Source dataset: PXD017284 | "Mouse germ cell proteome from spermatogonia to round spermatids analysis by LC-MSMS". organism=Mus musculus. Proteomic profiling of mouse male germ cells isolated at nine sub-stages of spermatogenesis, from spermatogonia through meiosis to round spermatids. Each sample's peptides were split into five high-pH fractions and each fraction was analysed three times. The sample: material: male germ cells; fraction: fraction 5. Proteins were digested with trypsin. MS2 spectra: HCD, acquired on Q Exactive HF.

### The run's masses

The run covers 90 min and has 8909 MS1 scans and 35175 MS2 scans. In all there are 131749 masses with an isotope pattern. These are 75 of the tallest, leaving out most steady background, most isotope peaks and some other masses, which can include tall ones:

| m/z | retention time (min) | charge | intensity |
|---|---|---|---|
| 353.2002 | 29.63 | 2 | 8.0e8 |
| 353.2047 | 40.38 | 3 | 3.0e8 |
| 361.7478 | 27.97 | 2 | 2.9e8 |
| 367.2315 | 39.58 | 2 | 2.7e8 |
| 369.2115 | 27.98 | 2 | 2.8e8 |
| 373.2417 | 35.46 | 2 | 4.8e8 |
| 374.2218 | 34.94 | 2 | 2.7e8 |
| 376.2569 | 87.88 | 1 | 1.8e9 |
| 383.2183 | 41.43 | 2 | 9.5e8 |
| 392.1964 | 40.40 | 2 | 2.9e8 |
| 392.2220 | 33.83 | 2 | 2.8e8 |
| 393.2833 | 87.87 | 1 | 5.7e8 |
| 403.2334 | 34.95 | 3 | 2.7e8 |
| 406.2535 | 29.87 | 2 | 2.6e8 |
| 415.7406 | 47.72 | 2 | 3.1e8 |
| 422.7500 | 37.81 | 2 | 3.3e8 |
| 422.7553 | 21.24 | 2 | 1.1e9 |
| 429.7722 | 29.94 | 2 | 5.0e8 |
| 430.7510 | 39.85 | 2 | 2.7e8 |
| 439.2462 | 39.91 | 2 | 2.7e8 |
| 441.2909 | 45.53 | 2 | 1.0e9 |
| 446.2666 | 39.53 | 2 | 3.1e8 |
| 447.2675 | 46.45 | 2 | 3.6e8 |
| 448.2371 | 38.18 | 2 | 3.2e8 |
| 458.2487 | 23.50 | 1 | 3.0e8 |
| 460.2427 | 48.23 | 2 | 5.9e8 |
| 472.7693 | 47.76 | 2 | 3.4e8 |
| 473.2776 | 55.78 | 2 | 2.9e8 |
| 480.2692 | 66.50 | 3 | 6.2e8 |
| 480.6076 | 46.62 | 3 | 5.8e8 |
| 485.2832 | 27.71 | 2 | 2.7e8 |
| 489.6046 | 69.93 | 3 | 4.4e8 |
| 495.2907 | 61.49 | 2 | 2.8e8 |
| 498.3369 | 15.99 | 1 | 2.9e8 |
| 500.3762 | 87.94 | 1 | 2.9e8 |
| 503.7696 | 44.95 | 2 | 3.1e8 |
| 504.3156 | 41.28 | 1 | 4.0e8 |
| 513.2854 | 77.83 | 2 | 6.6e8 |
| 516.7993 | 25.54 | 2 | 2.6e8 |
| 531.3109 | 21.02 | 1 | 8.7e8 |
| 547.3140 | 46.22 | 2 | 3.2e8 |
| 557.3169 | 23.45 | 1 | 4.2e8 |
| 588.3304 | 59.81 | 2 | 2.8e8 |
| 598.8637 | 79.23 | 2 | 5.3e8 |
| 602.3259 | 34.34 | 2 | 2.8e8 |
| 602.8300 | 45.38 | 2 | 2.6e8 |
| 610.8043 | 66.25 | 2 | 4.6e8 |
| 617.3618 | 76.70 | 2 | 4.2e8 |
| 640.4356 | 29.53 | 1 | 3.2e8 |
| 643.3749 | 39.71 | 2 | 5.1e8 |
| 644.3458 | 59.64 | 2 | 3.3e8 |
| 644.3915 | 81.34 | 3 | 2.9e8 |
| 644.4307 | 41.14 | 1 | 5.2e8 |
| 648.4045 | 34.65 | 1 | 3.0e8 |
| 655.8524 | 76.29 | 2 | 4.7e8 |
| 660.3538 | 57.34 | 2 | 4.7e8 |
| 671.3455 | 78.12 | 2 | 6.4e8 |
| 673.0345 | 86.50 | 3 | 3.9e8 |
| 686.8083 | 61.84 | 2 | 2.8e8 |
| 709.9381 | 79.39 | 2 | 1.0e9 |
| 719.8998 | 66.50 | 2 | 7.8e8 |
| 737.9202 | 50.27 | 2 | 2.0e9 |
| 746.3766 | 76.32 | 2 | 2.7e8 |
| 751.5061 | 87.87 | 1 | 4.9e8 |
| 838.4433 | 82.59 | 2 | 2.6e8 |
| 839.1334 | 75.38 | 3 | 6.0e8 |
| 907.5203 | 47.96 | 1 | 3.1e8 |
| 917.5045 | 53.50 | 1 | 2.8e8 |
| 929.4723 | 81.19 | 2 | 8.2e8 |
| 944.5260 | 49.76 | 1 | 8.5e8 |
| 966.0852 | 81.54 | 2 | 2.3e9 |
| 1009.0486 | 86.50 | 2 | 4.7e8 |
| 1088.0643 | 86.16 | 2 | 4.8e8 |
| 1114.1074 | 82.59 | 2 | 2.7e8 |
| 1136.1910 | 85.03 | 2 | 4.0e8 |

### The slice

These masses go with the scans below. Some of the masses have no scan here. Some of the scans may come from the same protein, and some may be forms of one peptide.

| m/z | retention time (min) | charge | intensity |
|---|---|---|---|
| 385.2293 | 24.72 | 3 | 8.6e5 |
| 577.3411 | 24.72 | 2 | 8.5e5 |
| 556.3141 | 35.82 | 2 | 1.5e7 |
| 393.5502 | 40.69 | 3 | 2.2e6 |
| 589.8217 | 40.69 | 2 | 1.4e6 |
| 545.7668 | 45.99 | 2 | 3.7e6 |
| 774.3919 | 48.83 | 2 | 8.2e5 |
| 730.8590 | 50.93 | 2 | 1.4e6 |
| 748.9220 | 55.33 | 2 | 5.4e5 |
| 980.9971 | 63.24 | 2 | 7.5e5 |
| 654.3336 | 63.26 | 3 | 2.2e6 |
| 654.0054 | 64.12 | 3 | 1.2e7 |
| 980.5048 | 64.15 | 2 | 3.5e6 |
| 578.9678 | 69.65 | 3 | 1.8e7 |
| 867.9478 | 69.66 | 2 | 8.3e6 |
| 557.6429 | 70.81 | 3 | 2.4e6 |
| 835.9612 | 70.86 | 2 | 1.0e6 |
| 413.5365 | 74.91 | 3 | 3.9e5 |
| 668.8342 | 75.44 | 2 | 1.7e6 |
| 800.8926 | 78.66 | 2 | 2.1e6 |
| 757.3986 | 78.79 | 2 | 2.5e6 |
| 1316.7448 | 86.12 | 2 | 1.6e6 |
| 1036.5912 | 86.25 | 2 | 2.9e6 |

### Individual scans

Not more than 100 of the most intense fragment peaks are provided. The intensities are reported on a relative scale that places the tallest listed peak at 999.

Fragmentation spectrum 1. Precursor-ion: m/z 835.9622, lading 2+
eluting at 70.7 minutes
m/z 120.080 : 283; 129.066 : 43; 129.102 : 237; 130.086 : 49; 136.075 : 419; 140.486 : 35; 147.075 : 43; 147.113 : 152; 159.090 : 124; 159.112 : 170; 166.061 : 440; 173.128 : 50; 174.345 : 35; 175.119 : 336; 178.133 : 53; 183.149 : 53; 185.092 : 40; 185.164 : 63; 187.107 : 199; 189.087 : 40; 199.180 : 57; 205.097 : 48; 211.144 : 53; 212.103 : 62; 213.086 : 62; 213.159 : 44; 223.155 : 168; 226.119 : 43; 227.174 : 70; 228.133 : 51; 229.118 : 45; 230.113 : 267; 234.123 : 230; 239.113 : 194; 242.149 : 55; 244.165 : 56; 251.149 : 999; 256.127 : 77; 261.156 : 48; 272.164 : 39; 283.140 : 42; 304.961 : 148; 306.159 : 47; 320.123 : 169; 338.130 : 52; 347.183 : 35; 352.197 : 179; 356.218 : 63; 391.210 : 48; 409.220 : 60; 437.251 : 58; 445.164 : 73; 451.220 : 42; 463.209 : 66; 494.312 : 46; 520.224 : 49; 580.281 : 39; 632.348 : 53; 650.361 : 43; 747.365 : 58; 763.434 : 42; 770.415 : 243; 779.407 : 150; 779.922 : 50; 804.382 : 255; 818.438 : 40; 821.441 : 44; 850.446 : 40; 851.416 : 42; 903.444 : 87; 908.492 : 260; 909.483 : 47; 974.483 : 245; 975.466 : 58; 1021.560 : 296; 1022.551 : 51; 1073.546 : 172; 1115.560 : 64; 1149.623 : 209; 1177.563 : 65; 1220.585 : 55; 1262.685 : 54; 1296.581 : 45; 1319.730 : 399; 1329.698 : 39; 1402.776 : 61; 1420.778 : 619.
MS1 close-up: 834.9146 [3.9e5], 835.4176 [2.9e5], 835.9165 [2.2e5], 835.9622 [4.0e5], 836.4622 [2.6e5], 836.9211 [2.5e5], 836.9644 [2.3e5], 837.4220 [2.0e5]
Identified fragments: 175.119: y1; 437.251: y3; 821.441: y7; 908.492: y8; 1021.560: y9; 1149.623: y10; 1319.730: y12; 1420.778: y13; 251.149: b2; 352.197: b3; 409.220: b4; 650.361: b6; 763.434: b7; 1402.776: y13-H2O; 770.415: y14-H2O++; 391.210: b4-H2O; 632.348: b6-H2O; 223.155: a2; 212.103: int. SAA-H2O; 230.113: int. SAA; 239.113: int. HT; 242.149: int. LQ; 136.075: imm(Y)
Proposed peptide: IHTGLQLSAALEYVR [almost certain, 99%]
Apparently also in the isolation window: SSYLFVAVGQVGGAC[Carbamidomethyl]R, charge 2, m/z 835.92; its peaks: 451.220: b4; 463.209: y4; 903.444: y9; 974.483: y10; 1073.546: y11

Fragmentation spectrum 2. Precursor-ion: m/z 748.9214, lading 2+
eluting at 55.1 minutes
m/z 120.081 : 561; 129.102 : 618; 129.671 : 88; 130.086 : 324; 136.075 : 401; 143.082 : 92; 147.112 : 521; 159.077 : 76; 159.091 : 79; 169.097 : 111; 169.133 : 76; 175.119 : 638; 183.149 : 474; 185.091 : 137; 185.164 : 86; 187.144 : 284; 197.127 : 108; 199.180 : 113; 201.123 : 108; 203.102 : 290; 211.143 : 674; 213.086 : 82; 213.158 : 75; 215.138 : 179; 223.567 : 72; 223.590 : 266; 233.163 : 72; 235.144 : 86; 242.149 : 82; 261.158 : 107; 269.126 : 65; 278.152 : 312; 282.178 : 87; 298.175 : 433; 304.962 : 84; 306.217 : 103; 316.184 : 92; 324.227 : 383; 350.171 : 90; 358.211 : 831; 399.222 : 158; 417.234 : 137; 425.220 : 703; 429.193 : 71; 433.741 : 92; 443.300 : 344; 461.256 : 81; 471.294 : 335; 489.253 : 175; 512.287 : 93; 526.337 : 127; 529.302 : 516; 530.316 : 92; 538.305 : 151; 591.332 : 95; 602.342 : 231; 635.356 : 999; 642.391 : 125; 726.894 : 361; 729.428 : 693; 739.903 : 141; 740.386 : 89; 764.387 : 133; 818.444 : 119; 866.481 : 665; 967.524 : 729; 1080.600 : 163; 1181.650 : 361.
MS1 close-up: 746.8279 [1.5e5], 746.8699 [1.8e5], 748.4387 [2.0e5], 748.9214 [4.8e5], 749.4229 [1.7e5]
Identified fragments: 175.119: y1; 529.302: y5; 642.391: y6; 729.428: y7; 866.481: y8; 433.741: y8++; 967.524: y9; 1080.600: y10; 1181.650: y11; 591.332: y11++; 203.102: b2; 316.184: b3; 417.234: b4; 530.316: b5; 358.211: y3-NH3; 512.287: y5-NH3; 185.091: b2-H2O; 298.175: b3-H2O; 399.222: b4-H2O; 739.903: parent-H2O++
Proposed peptide: TTLTLTHSLPGISR [almost certain, 99%]

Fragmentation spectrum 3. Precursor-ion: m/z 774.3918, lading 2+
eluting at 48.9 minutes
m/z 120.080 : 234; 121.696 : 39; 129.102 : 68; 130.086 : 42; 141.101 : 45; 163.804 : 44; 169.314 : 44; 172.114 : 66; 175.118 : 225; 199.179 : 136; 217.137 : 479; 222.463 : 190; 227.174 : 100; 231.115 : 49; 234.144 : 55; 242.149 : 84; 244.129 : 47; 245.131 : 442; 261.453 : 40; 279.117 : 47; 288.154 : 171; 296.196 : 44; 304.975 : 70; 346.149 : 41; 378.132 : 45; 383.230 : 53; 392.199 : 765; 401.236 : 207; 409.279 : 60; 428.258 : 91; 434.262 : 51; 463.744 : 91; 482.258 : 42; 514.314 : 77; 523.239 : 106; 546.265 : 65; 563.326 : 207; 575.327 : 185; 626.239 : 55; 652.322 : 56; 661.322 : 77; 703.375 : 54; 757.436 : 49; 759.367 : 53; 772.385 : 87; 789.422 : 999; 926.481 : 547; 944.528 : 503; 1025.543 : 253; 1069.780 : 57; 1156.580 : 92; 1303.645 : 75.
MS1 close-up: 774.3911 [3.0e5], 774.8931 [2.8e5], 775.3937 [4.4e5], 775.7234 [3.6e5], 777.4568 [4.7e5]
Identified fragments: 563.326: y4; 789.422: y6; 926.481: y7; 463.744: y7++; 1025.543: y8; 1156.580: y9; 1303.645: y10; 652.322: y10++; 245.131: b2; 392.199: b3; 523.239: b4; 759.367: b6; 129.102: y1-H2O; 130.086: y1-NH3; 772.385: y6-NH3; 217.137: a2; 231.115: int. MV; 279.117: int. FM; 546.265: int. PEYR; 120.080: imm(F)
Proposed peptide: MLFMVHPEYRPK [almost certain, 99%]

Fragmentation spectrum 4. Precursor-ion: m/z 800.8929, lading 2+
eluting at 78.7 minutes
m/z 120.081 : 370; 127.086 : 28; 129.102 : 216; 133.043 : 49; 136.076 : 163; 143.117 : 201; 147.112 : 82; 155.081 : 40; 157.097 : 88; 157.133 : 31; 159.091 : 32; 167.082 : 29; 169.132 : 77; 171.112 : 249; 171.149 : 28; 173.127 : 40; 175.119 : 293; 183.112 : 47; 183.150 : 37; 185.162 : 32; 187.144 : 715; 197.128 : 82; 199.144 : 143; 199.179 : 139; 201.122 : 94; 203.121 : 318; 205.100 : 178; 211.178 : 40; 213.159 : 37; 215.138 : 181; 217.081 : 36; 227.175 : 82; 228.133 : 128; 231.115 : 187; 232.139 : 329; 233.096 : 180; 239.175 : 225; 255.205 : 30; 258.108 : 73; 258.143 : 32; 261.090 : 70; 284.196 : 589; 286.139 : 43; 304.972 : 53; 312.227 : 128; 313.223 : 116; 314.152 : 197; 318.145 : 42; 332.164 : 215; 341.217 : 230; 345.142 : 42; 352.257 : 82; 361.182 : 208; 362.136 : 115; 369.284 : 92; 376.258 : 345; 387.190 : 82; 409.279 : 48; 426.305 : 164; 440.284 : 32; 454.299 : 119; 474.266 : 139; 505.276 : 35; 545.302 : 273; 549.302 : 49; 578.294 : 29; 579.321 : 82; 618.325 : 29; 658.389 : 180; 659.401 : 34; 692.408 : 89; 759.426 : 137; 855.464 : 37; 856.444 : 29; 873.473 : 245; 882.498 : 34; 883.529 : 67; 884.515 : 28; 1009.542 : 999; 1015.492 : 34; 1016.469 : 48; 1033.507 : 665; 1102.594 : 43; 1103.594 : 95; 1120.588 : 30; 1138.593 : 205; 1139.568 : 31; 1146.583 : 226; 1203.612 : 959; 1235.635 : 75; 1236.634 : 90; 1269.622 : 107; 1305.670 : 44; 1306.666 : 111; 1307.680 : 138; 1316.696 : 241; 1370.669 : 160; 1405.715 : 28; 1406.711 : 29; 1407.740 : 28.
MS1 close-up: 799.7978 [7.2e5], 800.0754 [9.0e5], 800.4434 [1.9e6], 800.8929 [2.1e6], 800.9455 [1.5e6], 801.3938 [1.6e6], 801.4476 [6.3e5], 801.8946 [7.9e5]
Identified fragments: 175.119: y1; 579.321: y5; 692.408: y6; 855.464: y7; 1009.542: y9; 505.276: y9++; 1138.593: y10; 1269.622: y11; 1370.669: y12; 231.115: b2; 332.164: b3; 1120.588: y10-H2O; 314.152: b3-H2O; 203.121: a2; 258.143: int. LGS; 318.145: int. PGY; 362.136: int. TME; 578.294: int. PGYLF; 120.081: imm(F); 136.076: imm(Y)
Proposed peptide: MVTMEPGYLFLGSR [almost certain, 99%]

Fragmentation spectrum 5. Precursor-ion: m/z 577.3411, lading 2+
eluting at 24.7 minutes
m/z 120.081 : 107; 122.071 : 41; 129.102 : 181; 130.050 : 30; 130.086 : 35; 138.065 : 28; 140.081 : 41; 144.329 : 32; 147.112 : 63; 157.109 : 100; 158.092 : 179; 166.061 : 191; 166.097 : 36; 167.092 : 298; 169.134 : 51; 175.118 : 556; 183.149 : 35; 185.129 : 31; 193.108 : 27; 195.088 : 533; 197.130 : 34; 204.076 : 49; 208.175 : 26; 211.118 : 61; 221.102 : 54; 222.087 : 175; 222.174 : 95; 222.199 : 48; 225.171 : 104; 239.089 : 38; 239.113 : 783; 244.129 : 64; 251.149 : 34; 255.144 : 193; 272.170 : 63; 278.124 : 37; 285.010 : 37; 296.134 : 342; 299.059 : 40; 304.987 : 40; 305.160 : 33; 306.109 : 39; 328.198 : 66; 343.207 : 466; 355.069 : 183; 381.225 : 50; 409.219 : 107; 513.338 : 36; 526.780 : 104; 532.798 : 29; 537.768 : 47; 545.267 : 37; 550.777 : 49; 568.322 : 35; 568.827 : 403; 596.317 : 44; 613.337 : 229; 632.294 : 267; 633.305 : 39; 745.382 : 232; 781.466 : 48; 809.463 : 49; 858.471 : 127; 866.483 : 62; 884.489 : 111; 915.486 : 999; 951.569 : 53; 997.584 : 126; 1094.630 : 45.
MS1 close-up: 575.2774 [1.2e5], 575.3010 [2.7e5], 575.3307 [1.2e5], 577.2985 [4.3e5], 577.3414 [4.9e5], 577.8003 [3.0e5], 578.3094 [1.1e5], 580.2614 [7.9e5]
Identified fragments: 175.118: y1; 884.489: y9; 997.584: y10; 613.337: b6; 809.463: b8; 866.483: b9; 157.109: y1-H2O; 158.092: y1-NH3; 328.198: y3-NH3; 596.317: b6-NH3; 781.466: a8; 568.827: parent-NH3++
Proposed peptide: RLASGQPVGLR [almost certain, 99%]

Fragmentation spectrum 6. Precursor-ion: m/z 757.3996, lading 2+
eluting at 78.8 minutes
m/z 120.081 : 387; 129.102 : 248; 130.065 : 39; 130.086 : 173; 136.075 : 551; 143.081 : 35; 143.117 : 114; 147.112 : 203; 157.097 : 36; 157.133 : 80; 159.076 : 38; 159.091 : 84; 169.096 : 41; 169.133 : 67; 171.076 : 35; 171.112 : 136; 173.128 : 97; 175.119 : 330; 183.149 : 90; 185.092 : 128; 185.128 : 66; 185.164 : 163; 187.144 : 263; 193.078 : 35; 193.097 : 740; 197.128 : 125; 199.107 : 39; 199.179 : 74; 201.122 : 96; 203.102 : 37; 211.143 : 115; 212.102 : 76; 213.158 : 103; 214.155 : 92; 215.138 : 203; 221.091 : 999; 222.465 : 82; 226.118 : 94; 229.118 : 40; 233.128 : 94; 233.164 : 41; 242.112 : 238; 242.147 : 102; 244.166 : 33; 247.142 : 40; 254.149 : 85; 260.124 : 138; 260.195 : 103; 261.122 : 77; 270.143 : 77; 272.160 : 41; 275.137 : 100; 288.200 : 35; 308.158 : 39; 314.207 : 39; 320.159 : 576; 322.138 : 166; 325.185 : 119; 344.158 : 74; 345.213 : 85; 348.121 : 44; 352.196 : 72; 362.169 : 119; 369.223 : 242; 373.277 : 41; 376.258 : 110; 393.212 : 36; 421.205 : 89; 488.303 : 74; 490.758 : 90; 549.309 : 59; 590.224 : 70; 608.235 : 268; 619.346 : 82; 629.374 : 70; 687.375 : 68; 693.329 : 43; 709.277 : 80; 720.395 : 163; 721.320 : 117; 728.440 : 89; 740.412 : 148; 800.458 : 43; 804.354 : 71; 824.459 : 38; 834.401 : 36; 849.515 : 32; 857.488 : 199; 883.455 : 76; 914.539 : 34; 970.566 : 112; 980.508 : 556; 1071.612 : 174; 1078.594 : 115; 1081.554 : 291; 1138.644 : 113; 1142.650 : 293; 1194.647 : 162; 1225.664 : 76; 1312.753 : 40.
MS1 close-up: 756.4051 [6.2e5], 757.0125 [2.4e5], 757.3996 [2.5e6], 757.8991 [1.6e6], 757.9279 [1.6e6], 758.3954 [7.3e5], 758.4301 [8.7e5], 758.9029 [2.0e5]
Identified fragments: 147.112: y1; 260.195: y2; 373.277: y3; 488.303: y4; 619.346: y5; 720.395: y6; 883.455: y7; 980.508: y8; 490.758: y8++; 1081.554: y9; 1194.647: y10; 221.091: b2; 320.159: b3; 129.102: y1-H2O; 130.086: y1-NH3; 193.097: a2; 314.207: int. VIT; 344.158: int. TPY-H2O; 348.121: int. TMD; 362.169: int. TPY; 608.235: int. PYTMD; 721.320: int. PYTMDL; 136.075: imm(Y)
Proposed peptide: GYVITPYTMDLLK [almost certain, 99%]

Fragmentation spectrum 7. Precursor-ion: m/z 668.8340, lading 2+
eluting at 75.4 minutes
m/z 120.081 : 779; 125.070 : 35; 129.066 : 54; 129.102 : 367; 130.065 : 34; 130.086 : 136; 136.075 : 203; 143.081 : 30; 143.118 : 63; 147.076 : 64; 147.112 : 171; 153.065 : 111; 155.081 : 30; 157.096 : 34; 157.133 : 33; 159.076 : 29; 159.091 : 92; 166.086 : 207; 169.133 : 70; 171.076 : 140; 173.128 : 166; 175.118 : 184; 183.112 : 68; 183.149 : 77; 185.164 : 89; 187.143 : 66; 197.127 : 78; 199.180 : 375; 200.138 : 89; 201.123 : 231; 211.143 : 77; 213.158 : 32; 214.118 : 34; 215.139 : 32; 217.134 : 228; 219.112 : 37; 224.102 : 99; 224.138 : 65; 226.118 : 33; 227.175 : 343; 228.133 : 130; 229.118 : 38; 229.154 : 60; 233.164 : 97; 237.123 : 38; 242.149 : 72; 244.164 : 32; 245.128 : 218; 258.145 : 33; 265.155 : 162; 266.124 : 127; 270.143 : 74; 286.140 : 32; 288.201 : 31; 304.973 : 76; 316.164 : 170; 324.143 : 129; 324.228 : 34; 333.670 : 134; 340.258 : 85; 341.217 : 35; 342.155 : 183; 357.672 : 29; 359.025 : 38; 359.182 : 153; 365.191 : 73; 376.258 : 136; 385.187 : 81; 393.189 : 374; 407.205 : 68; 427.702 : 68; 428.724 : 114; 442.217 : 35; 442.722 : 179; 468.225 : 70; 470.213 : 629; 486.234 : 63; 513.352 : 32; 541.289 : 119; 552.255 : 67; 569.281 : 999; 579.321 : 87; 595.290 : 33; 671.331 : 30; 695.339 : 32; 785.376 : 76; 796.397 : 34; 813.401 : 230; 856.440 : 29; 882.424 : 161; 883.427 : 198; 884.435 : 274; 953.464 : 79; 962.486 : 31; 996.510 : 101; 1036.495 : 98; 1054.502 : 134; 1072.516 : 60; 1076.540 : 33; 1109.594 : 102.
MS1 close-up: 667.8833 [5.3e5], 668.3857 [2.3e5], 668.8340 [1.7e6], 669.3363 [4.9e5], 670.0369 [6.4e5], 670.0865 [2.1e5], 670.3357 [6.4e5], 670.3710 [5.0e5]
Identified fragments: 166.086: y1; 265.155: y2; 671.331: y6; 342.155: b3; 470.213: b4; 569.281: b5; 333.670: b6++; 813.401: b7; 407.205: b7++; 884.435: b8; 442.722: b8++; 486.234: b9++; 1072.516: b10; 324.143: b3-H2O; 552.255: b5-NH3; 953.464: b9-H2O; 1054.502: b10-H2O; 442.217: a4; 541.289: a5; 856.440: a8; 316.164: int. PFA; 365.191: int. HQV; 120.081: imm(F)
Proposed peptide: GFHQVPFASTVF [almost certain, 99%]

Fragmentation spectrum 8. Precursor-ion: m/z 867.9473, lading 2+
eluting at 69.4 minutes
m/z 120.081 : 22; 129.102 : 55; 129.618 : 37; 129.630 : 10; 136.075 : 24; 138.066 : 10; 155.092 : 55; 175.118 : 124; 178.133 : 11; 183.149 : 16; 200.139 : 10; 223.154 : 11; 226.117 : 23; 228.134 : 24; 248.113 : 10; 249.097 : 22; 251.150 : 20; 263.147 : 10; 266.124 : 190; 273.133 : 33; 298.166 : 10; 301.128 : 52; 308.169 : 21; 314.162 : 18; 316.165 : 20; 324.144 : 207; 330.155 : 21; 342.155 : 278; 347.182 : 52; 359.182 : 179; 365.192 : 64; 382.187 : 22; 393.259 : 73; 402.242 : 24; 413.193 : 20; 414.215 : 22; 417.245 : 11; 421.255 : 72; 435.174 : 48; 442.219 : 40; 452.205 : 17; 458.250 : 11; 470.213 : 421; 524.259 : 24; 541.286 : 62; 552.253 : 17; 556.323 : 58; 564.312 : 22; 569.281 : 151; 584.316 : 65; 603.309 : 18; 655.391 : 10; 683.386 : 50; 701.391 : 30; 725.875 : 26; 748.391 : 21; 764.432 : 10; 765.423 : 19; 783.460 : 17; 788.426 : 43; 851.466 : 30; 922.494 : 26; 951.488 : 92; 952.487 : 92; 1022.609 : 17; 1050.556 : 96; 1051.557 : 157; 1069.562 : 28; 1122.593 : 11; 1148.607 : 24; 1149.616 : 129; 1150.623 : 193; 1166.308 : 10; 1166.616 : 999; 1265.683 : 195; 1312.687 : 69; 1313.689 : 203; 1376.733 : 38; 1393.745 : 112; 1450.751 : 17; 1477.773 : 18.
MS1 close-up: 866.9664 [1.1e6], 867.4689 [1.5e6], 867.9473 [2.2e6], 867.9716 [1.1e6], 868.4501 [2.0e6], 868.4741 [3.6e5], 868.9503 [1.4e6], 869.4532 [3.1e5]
Against scan 7, the neutral mass is about 398.23 Da heavier. Shared peaks include that scan's b3, b4 and b5. Moved by the same mass: that scan's y1 to 564.312 (y4 here), y6 to 1069.562 (y9 here).
Identified fragments: 175.118: y1; 417.245: y3; 564.312: y4; 764.432: y6; 851.466: y7; 922.494: y8; 1069.562: y9; 1166.616: y10; 1265.683: y11; 1393.745: y12; 342.155: b3; 470.213: b4; 569.281: b5; 1051.557: y9-H2O; 1148.607: y10-H2O; 324.144: b3-H2O; 452.205: b4-H2O; 552.253: b5-NH3; 314.162: a3; 442.219: a4; 541.286: a5; 200.139: int. QV-CO; 228.134: int. QV; 266.124: int. HQ; 316.165: int. PFA; 365.192: int. HQV; 413.193: int. FHQ; 603.309: int. PFASTV; 120.081: imm(F)
Proposed peptide: GFHQVPFASTVFIER [almost certain, 99%]

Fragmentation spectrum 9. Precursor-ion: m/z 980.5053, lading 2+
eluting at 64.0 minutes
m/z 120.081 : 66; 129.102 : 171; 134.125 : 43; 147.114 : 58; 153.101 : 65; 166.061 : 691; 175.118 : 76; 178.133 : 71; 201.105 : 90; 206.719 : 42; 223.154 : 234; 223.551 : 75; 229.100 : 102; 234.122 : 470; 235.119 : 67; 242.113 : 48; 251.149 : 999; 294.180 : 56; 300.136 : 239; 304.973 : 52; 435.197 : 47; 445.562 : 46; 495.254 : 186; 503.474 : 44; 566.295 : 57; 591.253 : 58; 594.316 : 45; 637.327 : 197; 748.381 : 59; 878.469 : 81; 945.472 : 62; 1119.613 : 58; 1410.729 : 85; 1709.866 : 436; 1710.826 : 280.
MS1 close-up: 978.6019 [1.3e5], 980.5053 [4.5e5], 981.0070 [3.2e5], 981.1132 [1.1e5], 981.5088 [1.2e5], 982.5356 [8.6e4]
Identified fragments: 147.114: y1; 294.180: y2; 495.254: y4; 566.295: y5; 637.327: y6; 878.469: y8; 1119.613: y10; 1410.729: y12; 1709.866: y15; 251.149: b2; 129.102: y1-H2O; 223.154: a2; 201.105: int. PM-CO; 229.100: int. PM; 235.119: int. HP; 300.136: int. PMA; 591.253: int. PMAYQ; 120.081: imm(F)
Proposed peptide: IHPMAYQLQLQAASNFK [almost certain, 99%]

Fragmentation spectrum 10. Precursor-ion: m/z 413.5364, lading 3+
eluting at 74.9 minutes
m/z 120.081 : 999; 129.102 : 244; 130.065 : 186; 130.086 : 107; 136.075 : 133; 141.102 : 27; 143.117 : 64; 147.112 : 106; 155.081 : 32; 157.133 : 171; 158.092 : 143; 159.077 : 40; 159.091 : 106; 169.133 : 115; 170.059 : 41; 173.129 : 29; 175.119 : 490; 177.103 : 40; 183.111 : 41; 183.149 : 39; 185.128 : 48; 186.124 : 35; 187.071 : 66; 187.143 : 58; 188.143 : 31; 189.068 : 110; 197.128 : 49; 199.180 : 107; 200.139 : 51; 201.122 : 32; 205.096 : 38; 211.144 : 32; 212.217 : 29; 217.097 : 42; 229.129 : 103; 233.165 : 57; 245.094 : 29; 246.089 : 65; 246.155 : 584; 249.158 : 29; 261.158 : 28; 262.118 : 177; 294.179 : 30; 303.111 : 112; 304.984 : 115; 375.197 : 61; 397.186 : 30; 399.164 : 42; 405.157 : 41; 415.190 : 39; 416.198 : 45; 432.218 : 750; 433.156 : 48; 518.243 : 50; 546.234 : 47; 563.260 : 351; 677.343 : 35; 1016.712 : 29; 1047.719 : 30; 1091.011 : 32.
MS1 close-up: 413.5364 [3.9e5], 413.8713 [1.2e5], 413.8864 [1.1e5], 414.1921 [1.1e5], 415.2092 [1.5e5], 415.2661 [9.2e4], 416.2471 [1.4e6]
Identified fragments: 175.119: y1; 246.155: y2; 375.197: y3; 432.218: y4; 262.118: b2; 563.260: b5; 158.092: y1-NH3; 229.129: y2-NH3; 415.190: y4-NH3; 245.094: b2-NH3; 433.156: b4-NH3; 546.234: b5-NH3; 159.077: int. GE-CO; 187.071: int. GE; 189.068: int. MG; 246.089: int. NM; 303.111: int. NMG; 416.198: int. NMGL; 120.081: imm(F)
Proposed peptide: FNMGLLMGEAR [almost certain, 99%]

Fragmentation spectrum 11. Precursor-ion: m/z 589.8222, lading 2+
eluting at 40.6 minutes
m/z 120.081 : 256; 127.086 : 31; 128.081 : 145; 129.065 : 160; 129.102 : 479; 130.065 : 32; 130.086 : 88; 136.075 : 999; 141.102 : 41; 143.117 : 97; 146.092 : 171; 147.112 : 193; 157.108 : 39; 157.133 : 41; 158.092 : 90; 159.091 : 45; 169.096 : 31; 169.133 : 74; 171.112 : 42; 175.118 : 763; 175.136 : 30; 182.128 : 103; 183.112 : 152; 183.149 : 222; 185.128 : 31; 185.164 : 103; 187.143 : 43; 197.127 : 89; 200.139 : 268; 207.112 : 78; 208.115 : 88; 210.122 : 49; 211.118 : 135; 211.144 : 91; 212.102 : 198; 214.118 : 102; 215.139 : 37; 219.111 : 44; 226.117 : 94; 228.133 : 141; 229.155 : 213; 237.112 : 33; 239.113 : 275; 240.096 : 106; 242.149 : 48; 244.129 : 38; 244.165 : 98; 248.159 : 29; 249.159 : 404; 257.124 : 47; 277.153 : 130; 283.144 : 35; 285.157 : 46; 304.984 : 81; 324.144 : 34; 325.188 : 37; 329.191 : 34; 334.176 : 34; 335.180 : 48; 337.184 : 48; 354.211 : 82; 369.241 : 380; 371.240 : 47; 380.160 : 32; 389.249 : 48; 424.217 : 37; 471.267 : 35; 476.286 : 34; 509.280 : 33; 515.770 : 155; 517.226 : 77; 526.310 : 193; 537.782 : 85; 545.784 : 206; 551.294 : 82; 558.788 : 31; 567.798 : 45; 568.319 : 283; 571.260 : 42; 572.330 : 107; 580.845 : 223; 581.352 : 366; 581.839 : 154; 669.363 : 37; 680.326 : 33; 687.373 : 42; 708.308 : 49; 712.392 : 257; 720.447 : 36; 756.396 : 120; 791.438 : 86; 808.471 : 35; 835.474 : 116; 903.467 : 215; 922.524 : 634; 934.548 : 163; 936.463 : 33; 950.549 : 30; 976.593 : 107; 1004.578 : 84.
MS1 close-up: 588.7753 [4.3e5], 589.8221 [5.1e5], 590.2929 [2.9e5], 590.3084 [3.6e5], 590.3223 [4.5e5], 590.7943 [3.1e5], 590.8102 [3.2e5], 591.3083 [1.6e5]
Identified fragments: 175.118: y1; 389.249: y3; 526.310: y4; 712.392: y5; 922.524: y7; 257.124: b2; 157.108: y1-H2O; 158.092: y1-NH3; 371.240: y3-H2O; 509.280: y4-NH3; 239.113: b2-H2O; 240.096: b2-NH3; 159.091: imm(W)
Proposed peptide: QQPIWHTLR [almost certain, 99%]

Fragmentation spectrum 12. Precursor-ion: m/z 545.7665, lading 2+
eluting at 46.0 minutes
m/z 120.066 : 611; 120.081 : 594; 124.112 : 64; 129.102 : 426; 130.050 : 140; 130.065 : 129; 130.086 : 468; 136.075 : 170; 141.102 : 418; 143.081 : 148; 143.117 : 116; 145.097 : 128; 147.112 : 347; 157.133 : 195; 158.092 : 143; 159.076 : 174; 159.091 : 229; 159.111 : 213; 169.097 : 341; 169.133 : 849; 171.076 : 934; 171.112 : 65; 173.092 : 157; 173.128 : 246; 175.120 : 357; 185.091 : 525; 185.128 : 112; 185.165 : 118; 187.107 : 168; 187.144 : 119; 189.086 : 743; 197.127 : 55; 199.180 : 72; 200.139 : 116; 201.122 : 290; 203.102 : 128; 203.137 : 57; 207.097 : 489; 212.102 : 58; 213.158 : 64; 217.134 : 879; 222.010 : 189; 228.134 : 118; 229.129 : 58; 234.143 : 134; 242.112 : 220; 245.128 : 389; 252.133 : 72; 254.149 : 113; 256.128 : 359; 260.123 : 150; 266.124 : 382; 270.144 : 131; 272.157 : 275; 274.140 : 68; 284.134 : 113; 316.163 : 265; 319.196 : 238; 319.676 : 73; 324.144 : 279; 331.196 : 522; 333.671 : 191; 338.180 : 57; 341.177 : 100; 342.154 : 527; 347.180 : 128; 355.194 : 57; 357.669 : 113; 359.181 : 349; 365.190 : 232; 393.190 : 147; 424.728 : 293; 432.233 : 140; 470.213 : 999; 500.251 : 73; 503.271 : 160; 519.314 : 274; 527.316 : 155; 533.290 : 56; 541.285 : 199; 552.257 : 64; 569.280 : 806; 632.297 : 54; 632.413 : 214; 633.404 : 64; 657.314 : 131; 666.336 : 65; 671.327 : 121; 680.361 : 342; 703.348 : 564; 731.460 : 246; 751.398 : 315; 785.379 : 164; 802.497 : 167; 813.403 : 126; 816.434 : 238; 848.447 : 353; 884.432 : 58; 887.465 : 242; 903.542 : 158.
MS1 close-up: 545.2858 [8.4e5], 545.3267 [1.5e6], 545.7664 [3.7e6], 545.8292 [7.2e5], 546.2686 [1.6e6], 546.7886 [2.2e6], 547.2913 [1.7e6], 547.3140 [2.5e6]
Relative to scan 7, this peptide measures about 246.13 Da lighter. Shared peaks include scan 7's b3, b4, b5, b6++, b7 and b8.
Identified fragments: 120.066: y1; 207.097: y2; 342.154: b3; 470.213: b4; 569.280: b5; 666.336: b6; 333.671: b6++; 813.403: b7; 884.432: b8; 189.086: y2-H2O; 260.123: y3-H2O; 324.144: b3-H2O; 552.257: b5-NH3; 541.285: a5; 316.163: int. PFA; 365.190: int. HQV; 120.081: imm(F)
Proposed peptide: GFHQVPFAST [almost certain, 99%]

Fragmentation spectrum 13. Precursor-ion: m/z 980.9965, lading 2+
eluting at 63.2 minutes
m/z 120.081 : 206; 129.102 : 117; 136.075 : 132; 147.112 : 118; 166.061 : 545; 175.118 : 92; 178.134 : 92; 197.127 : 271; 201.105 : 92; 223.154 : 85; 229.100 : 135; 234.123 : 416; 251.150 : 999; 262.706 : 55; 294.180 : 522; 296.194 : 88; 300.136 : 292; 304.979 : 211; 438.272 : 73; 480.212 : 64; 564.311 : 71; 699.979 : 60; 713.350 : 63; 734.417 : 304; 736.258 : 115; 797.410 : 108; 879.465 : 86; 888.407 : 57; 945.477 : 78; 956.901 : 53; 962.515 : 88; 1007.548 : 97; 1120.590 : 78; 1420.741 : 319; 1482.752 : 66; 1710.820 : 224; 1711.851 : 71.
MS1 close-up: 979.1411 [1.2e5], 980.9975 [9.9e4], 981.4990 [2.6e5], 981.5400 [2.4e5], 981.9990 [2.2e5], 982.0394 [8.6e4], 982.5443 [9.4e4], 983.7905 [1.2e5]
Compared with scan 9, this peptide measures about 0.98 Da heavier. The peaks in common include scan 9's b2, y1 and y2. Moved by the same mass: that scan's y8 to 879.465, y10 to 1120.590, y15 to 1710.820.
Identified fragments: 147.112: y1; 294.180: y2; 879.465: y8; 1120.590: y10; 1482.752: y13; 1710.820: y15; 251.150: b2; 713.350: b6; 129.102: y1-H2O; 223.154: a2; 300.136: int. PMA; 120.081: imm(F); 136.075: imm(Y)
Proposed peptide: IHPMAYQLQLQAASN[Deamidated]FK [highly likely, 90%]

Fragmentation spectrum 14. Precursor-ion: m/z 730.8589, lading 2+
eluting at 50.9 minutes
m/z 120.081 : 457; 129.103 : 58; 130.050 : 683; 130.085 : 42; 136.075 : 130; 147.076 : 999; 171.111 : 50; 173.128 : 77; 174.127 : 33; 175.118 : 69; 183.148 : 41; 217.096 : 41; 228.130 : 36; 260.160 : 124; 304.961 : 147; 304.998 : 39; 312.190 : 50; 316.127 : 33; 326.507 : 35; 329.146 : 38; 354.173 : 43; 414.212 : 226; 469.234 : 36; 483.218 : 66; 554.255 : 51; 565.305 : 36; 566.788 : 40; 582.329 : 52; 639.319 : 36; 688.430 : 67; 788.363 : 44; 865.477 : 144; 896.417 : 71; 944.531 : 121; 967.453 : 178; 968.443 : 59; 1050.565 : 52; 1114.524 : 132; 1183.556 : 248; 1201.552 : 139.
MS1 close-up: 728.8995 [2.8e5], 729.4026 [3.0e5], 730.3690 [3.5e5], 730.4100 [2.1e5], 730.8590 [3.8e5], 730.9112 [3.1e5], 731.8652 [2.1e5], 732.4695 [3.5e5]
Identified fragments: 147.076: y1; 260.160: y2; 565.305: y5; 414.212: b3; 639.319: b5; 896.417: b7; 967.453: b8; 1114.524: b9; 1201.552: b10; 130.050: y1-NH3; 1183.556: b10-H2O; 329.146: int. QEA; 354.173: int. PQQ; 483.218: int. PQQE; 554.255: int. PQQEA; 120.081: imm(F); 136.075: imm(Y)
Proposed peptide: YIHPQQEAFSIQ [almost certain, 99%]

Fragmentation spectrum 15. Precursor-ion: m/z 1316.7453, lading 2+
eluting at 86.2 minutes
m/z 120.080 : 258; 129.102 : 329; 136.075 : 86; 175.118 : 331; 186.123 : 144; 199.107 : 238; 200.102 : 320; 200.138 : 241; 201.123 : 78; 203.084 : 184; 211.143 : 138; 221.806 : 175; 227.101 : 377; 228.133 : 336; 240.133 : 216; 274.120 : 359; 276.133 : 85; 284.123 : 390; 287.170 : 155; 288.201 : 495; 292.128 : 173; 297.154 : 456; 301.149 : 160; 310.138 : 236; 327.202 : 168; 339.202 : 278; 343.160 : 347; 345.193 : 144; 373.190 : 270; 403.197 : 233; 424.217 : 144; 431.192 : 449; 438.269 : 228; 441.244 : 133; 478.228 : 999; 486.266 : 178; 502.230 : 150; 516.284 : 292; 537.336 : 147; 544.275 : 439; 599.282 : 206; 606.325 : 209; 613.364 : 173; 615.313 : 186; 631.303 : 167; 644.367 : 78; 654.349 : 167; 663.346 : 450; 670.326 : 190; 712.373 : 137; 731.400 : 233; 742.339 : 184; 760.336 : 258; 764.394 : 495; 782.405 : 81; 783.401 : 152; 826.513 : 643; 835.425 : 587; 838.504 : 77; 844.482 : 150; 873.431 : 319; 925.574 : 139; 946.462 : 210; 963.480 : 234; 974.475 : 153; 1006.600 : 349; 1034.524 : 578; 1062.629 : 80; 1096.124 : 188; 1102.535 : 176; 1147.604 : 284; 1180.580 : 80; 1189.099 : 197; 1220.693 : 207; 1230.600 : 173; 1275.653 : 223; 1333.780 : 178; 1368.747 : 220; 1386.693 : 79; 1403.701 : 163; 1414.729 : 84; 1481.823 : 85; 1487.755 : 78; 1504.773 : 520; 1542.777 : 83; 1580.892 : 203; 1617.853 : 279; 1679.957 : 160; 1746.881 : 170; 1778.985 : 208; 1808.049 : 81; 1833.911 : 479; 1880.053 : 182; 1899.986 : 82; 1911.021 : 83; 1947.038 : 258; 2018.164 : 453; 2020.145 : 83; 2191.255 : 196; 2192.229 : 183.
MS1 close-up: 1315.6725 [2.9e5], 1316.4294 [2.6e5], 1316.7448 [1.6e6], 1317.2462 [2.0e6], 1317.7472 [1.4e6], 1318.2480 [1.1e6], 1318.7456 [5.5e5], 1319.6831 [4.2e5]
Identified fragments: 175.118: y1; 288.201: y2; 613.364: y5; 838.504: y7; 1006.600: y9; 1368.747: y12; 1481.823: y13; 1580.892: y14; 1679.957: y15; 1808.049: y16; 2018.164: y18; 203.084: b2; 274.120: b3; 373.190: b4; 486.266: b5; 615.313: b6; 712.373: b7; 2020.145: b19; 1220.693: b23-H2O++; 345.193: a4; 120.080: imm(F)
Proposed peptide: AMAVLEPLQVVITNFPAPKPLDIR [almost certain, 99%]

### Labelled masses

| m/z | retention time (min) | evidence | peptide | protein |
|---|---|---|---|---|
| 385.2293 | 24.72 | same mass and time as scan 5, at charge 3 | RLASGQPVGLR | Qars1 |
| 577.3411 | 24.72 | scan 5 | RLASGQPVGLR | Qars1 |
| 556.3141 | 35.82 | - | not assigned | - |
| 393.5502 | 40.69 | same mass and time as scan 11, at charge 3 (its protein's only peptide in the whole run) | QQPIWHTLR | Kiaa0513 (rests on one peptide) |
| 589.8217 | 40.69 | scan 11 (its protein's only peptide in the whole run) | QQPIWHTLR | Kiaa0513 (rests on one peptide) |
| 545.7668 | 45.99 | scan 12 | GFHQVPFAST | Qars1 |
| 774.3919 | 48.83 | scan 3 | MLFMVHPEYRPK | Csnk2b |
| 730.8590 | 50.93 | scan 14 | YIHPQQEAFSIQ | Cpsf1 |
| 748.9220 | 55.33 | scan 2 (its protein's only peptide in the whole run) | TTLTLTHSLPGISR | Dock3 (rests on one peptide) |
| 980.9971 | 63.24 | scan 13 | IHPMAYQLQLQAASN[Deamidated]FK | Csnk2b |
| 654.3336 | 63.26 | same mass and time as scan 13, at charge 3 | IHPMAYQLQLQAASN[Deamidated]FK | Csnk2b |
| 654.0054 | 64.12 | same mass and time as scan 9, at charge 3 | IHPMAYQLQLQAASNFK | Csnk2b |
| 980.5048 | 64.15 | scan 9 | IHPMAYQLQLQAASNFK | Csnk2b |
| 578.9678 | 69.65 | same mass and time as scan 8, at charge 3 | GFHQVPFASTVFIER | Qars1 |
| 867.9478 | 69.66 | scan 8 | GFHQVPFASTVFIER | Qars1 |
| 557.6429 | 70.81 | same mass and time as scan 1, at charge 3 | IHTGLQLSAALEYVR | Qars1 |
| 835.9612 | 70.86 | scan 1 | IHTGLQLSAALEYVR | Qars1 |
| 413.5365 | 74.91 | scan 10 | FNMGLLMGEAR | Qars1 |
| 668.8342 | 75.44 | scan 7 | GFHQVPFASTVF | Qars1 |
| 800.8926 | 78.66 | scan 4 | MVTMEPGYLFLGSR | Cpsf1 |
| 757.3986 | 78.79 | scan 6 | GYVITPYTMDLLK | Qars1 |
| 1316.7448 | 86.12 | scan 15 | AMAVLEPLQVVITNFPAPKPLDIR | Qars1 |
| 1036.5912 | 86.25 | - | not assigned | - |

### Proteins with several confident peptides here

- Scans 1, 5, 6, 7, 8, 10, 12 and 15: 8 peptides of Glutamine--tRNA ligase (Qars1, Q8BML9). These scans cover residues 81-95, 144-154, 242-254, 568-591, 602-616 and 629-639 of its 775 residues.
- Scans 3, 9 and 13: 2 peptides of Casein kinase II subunit beta (Csnk2b, P67871). These scans cover residues 166-177 and 192-208 of its 215 residues.
- Scans 4 and 14: 2 peptides of Cleavage and polyadenylation specificity factor subunit 1 (Cpsf1, Q9EPU4). These scans cover residues 374-387 and 1064-1075 of its 1441 residues.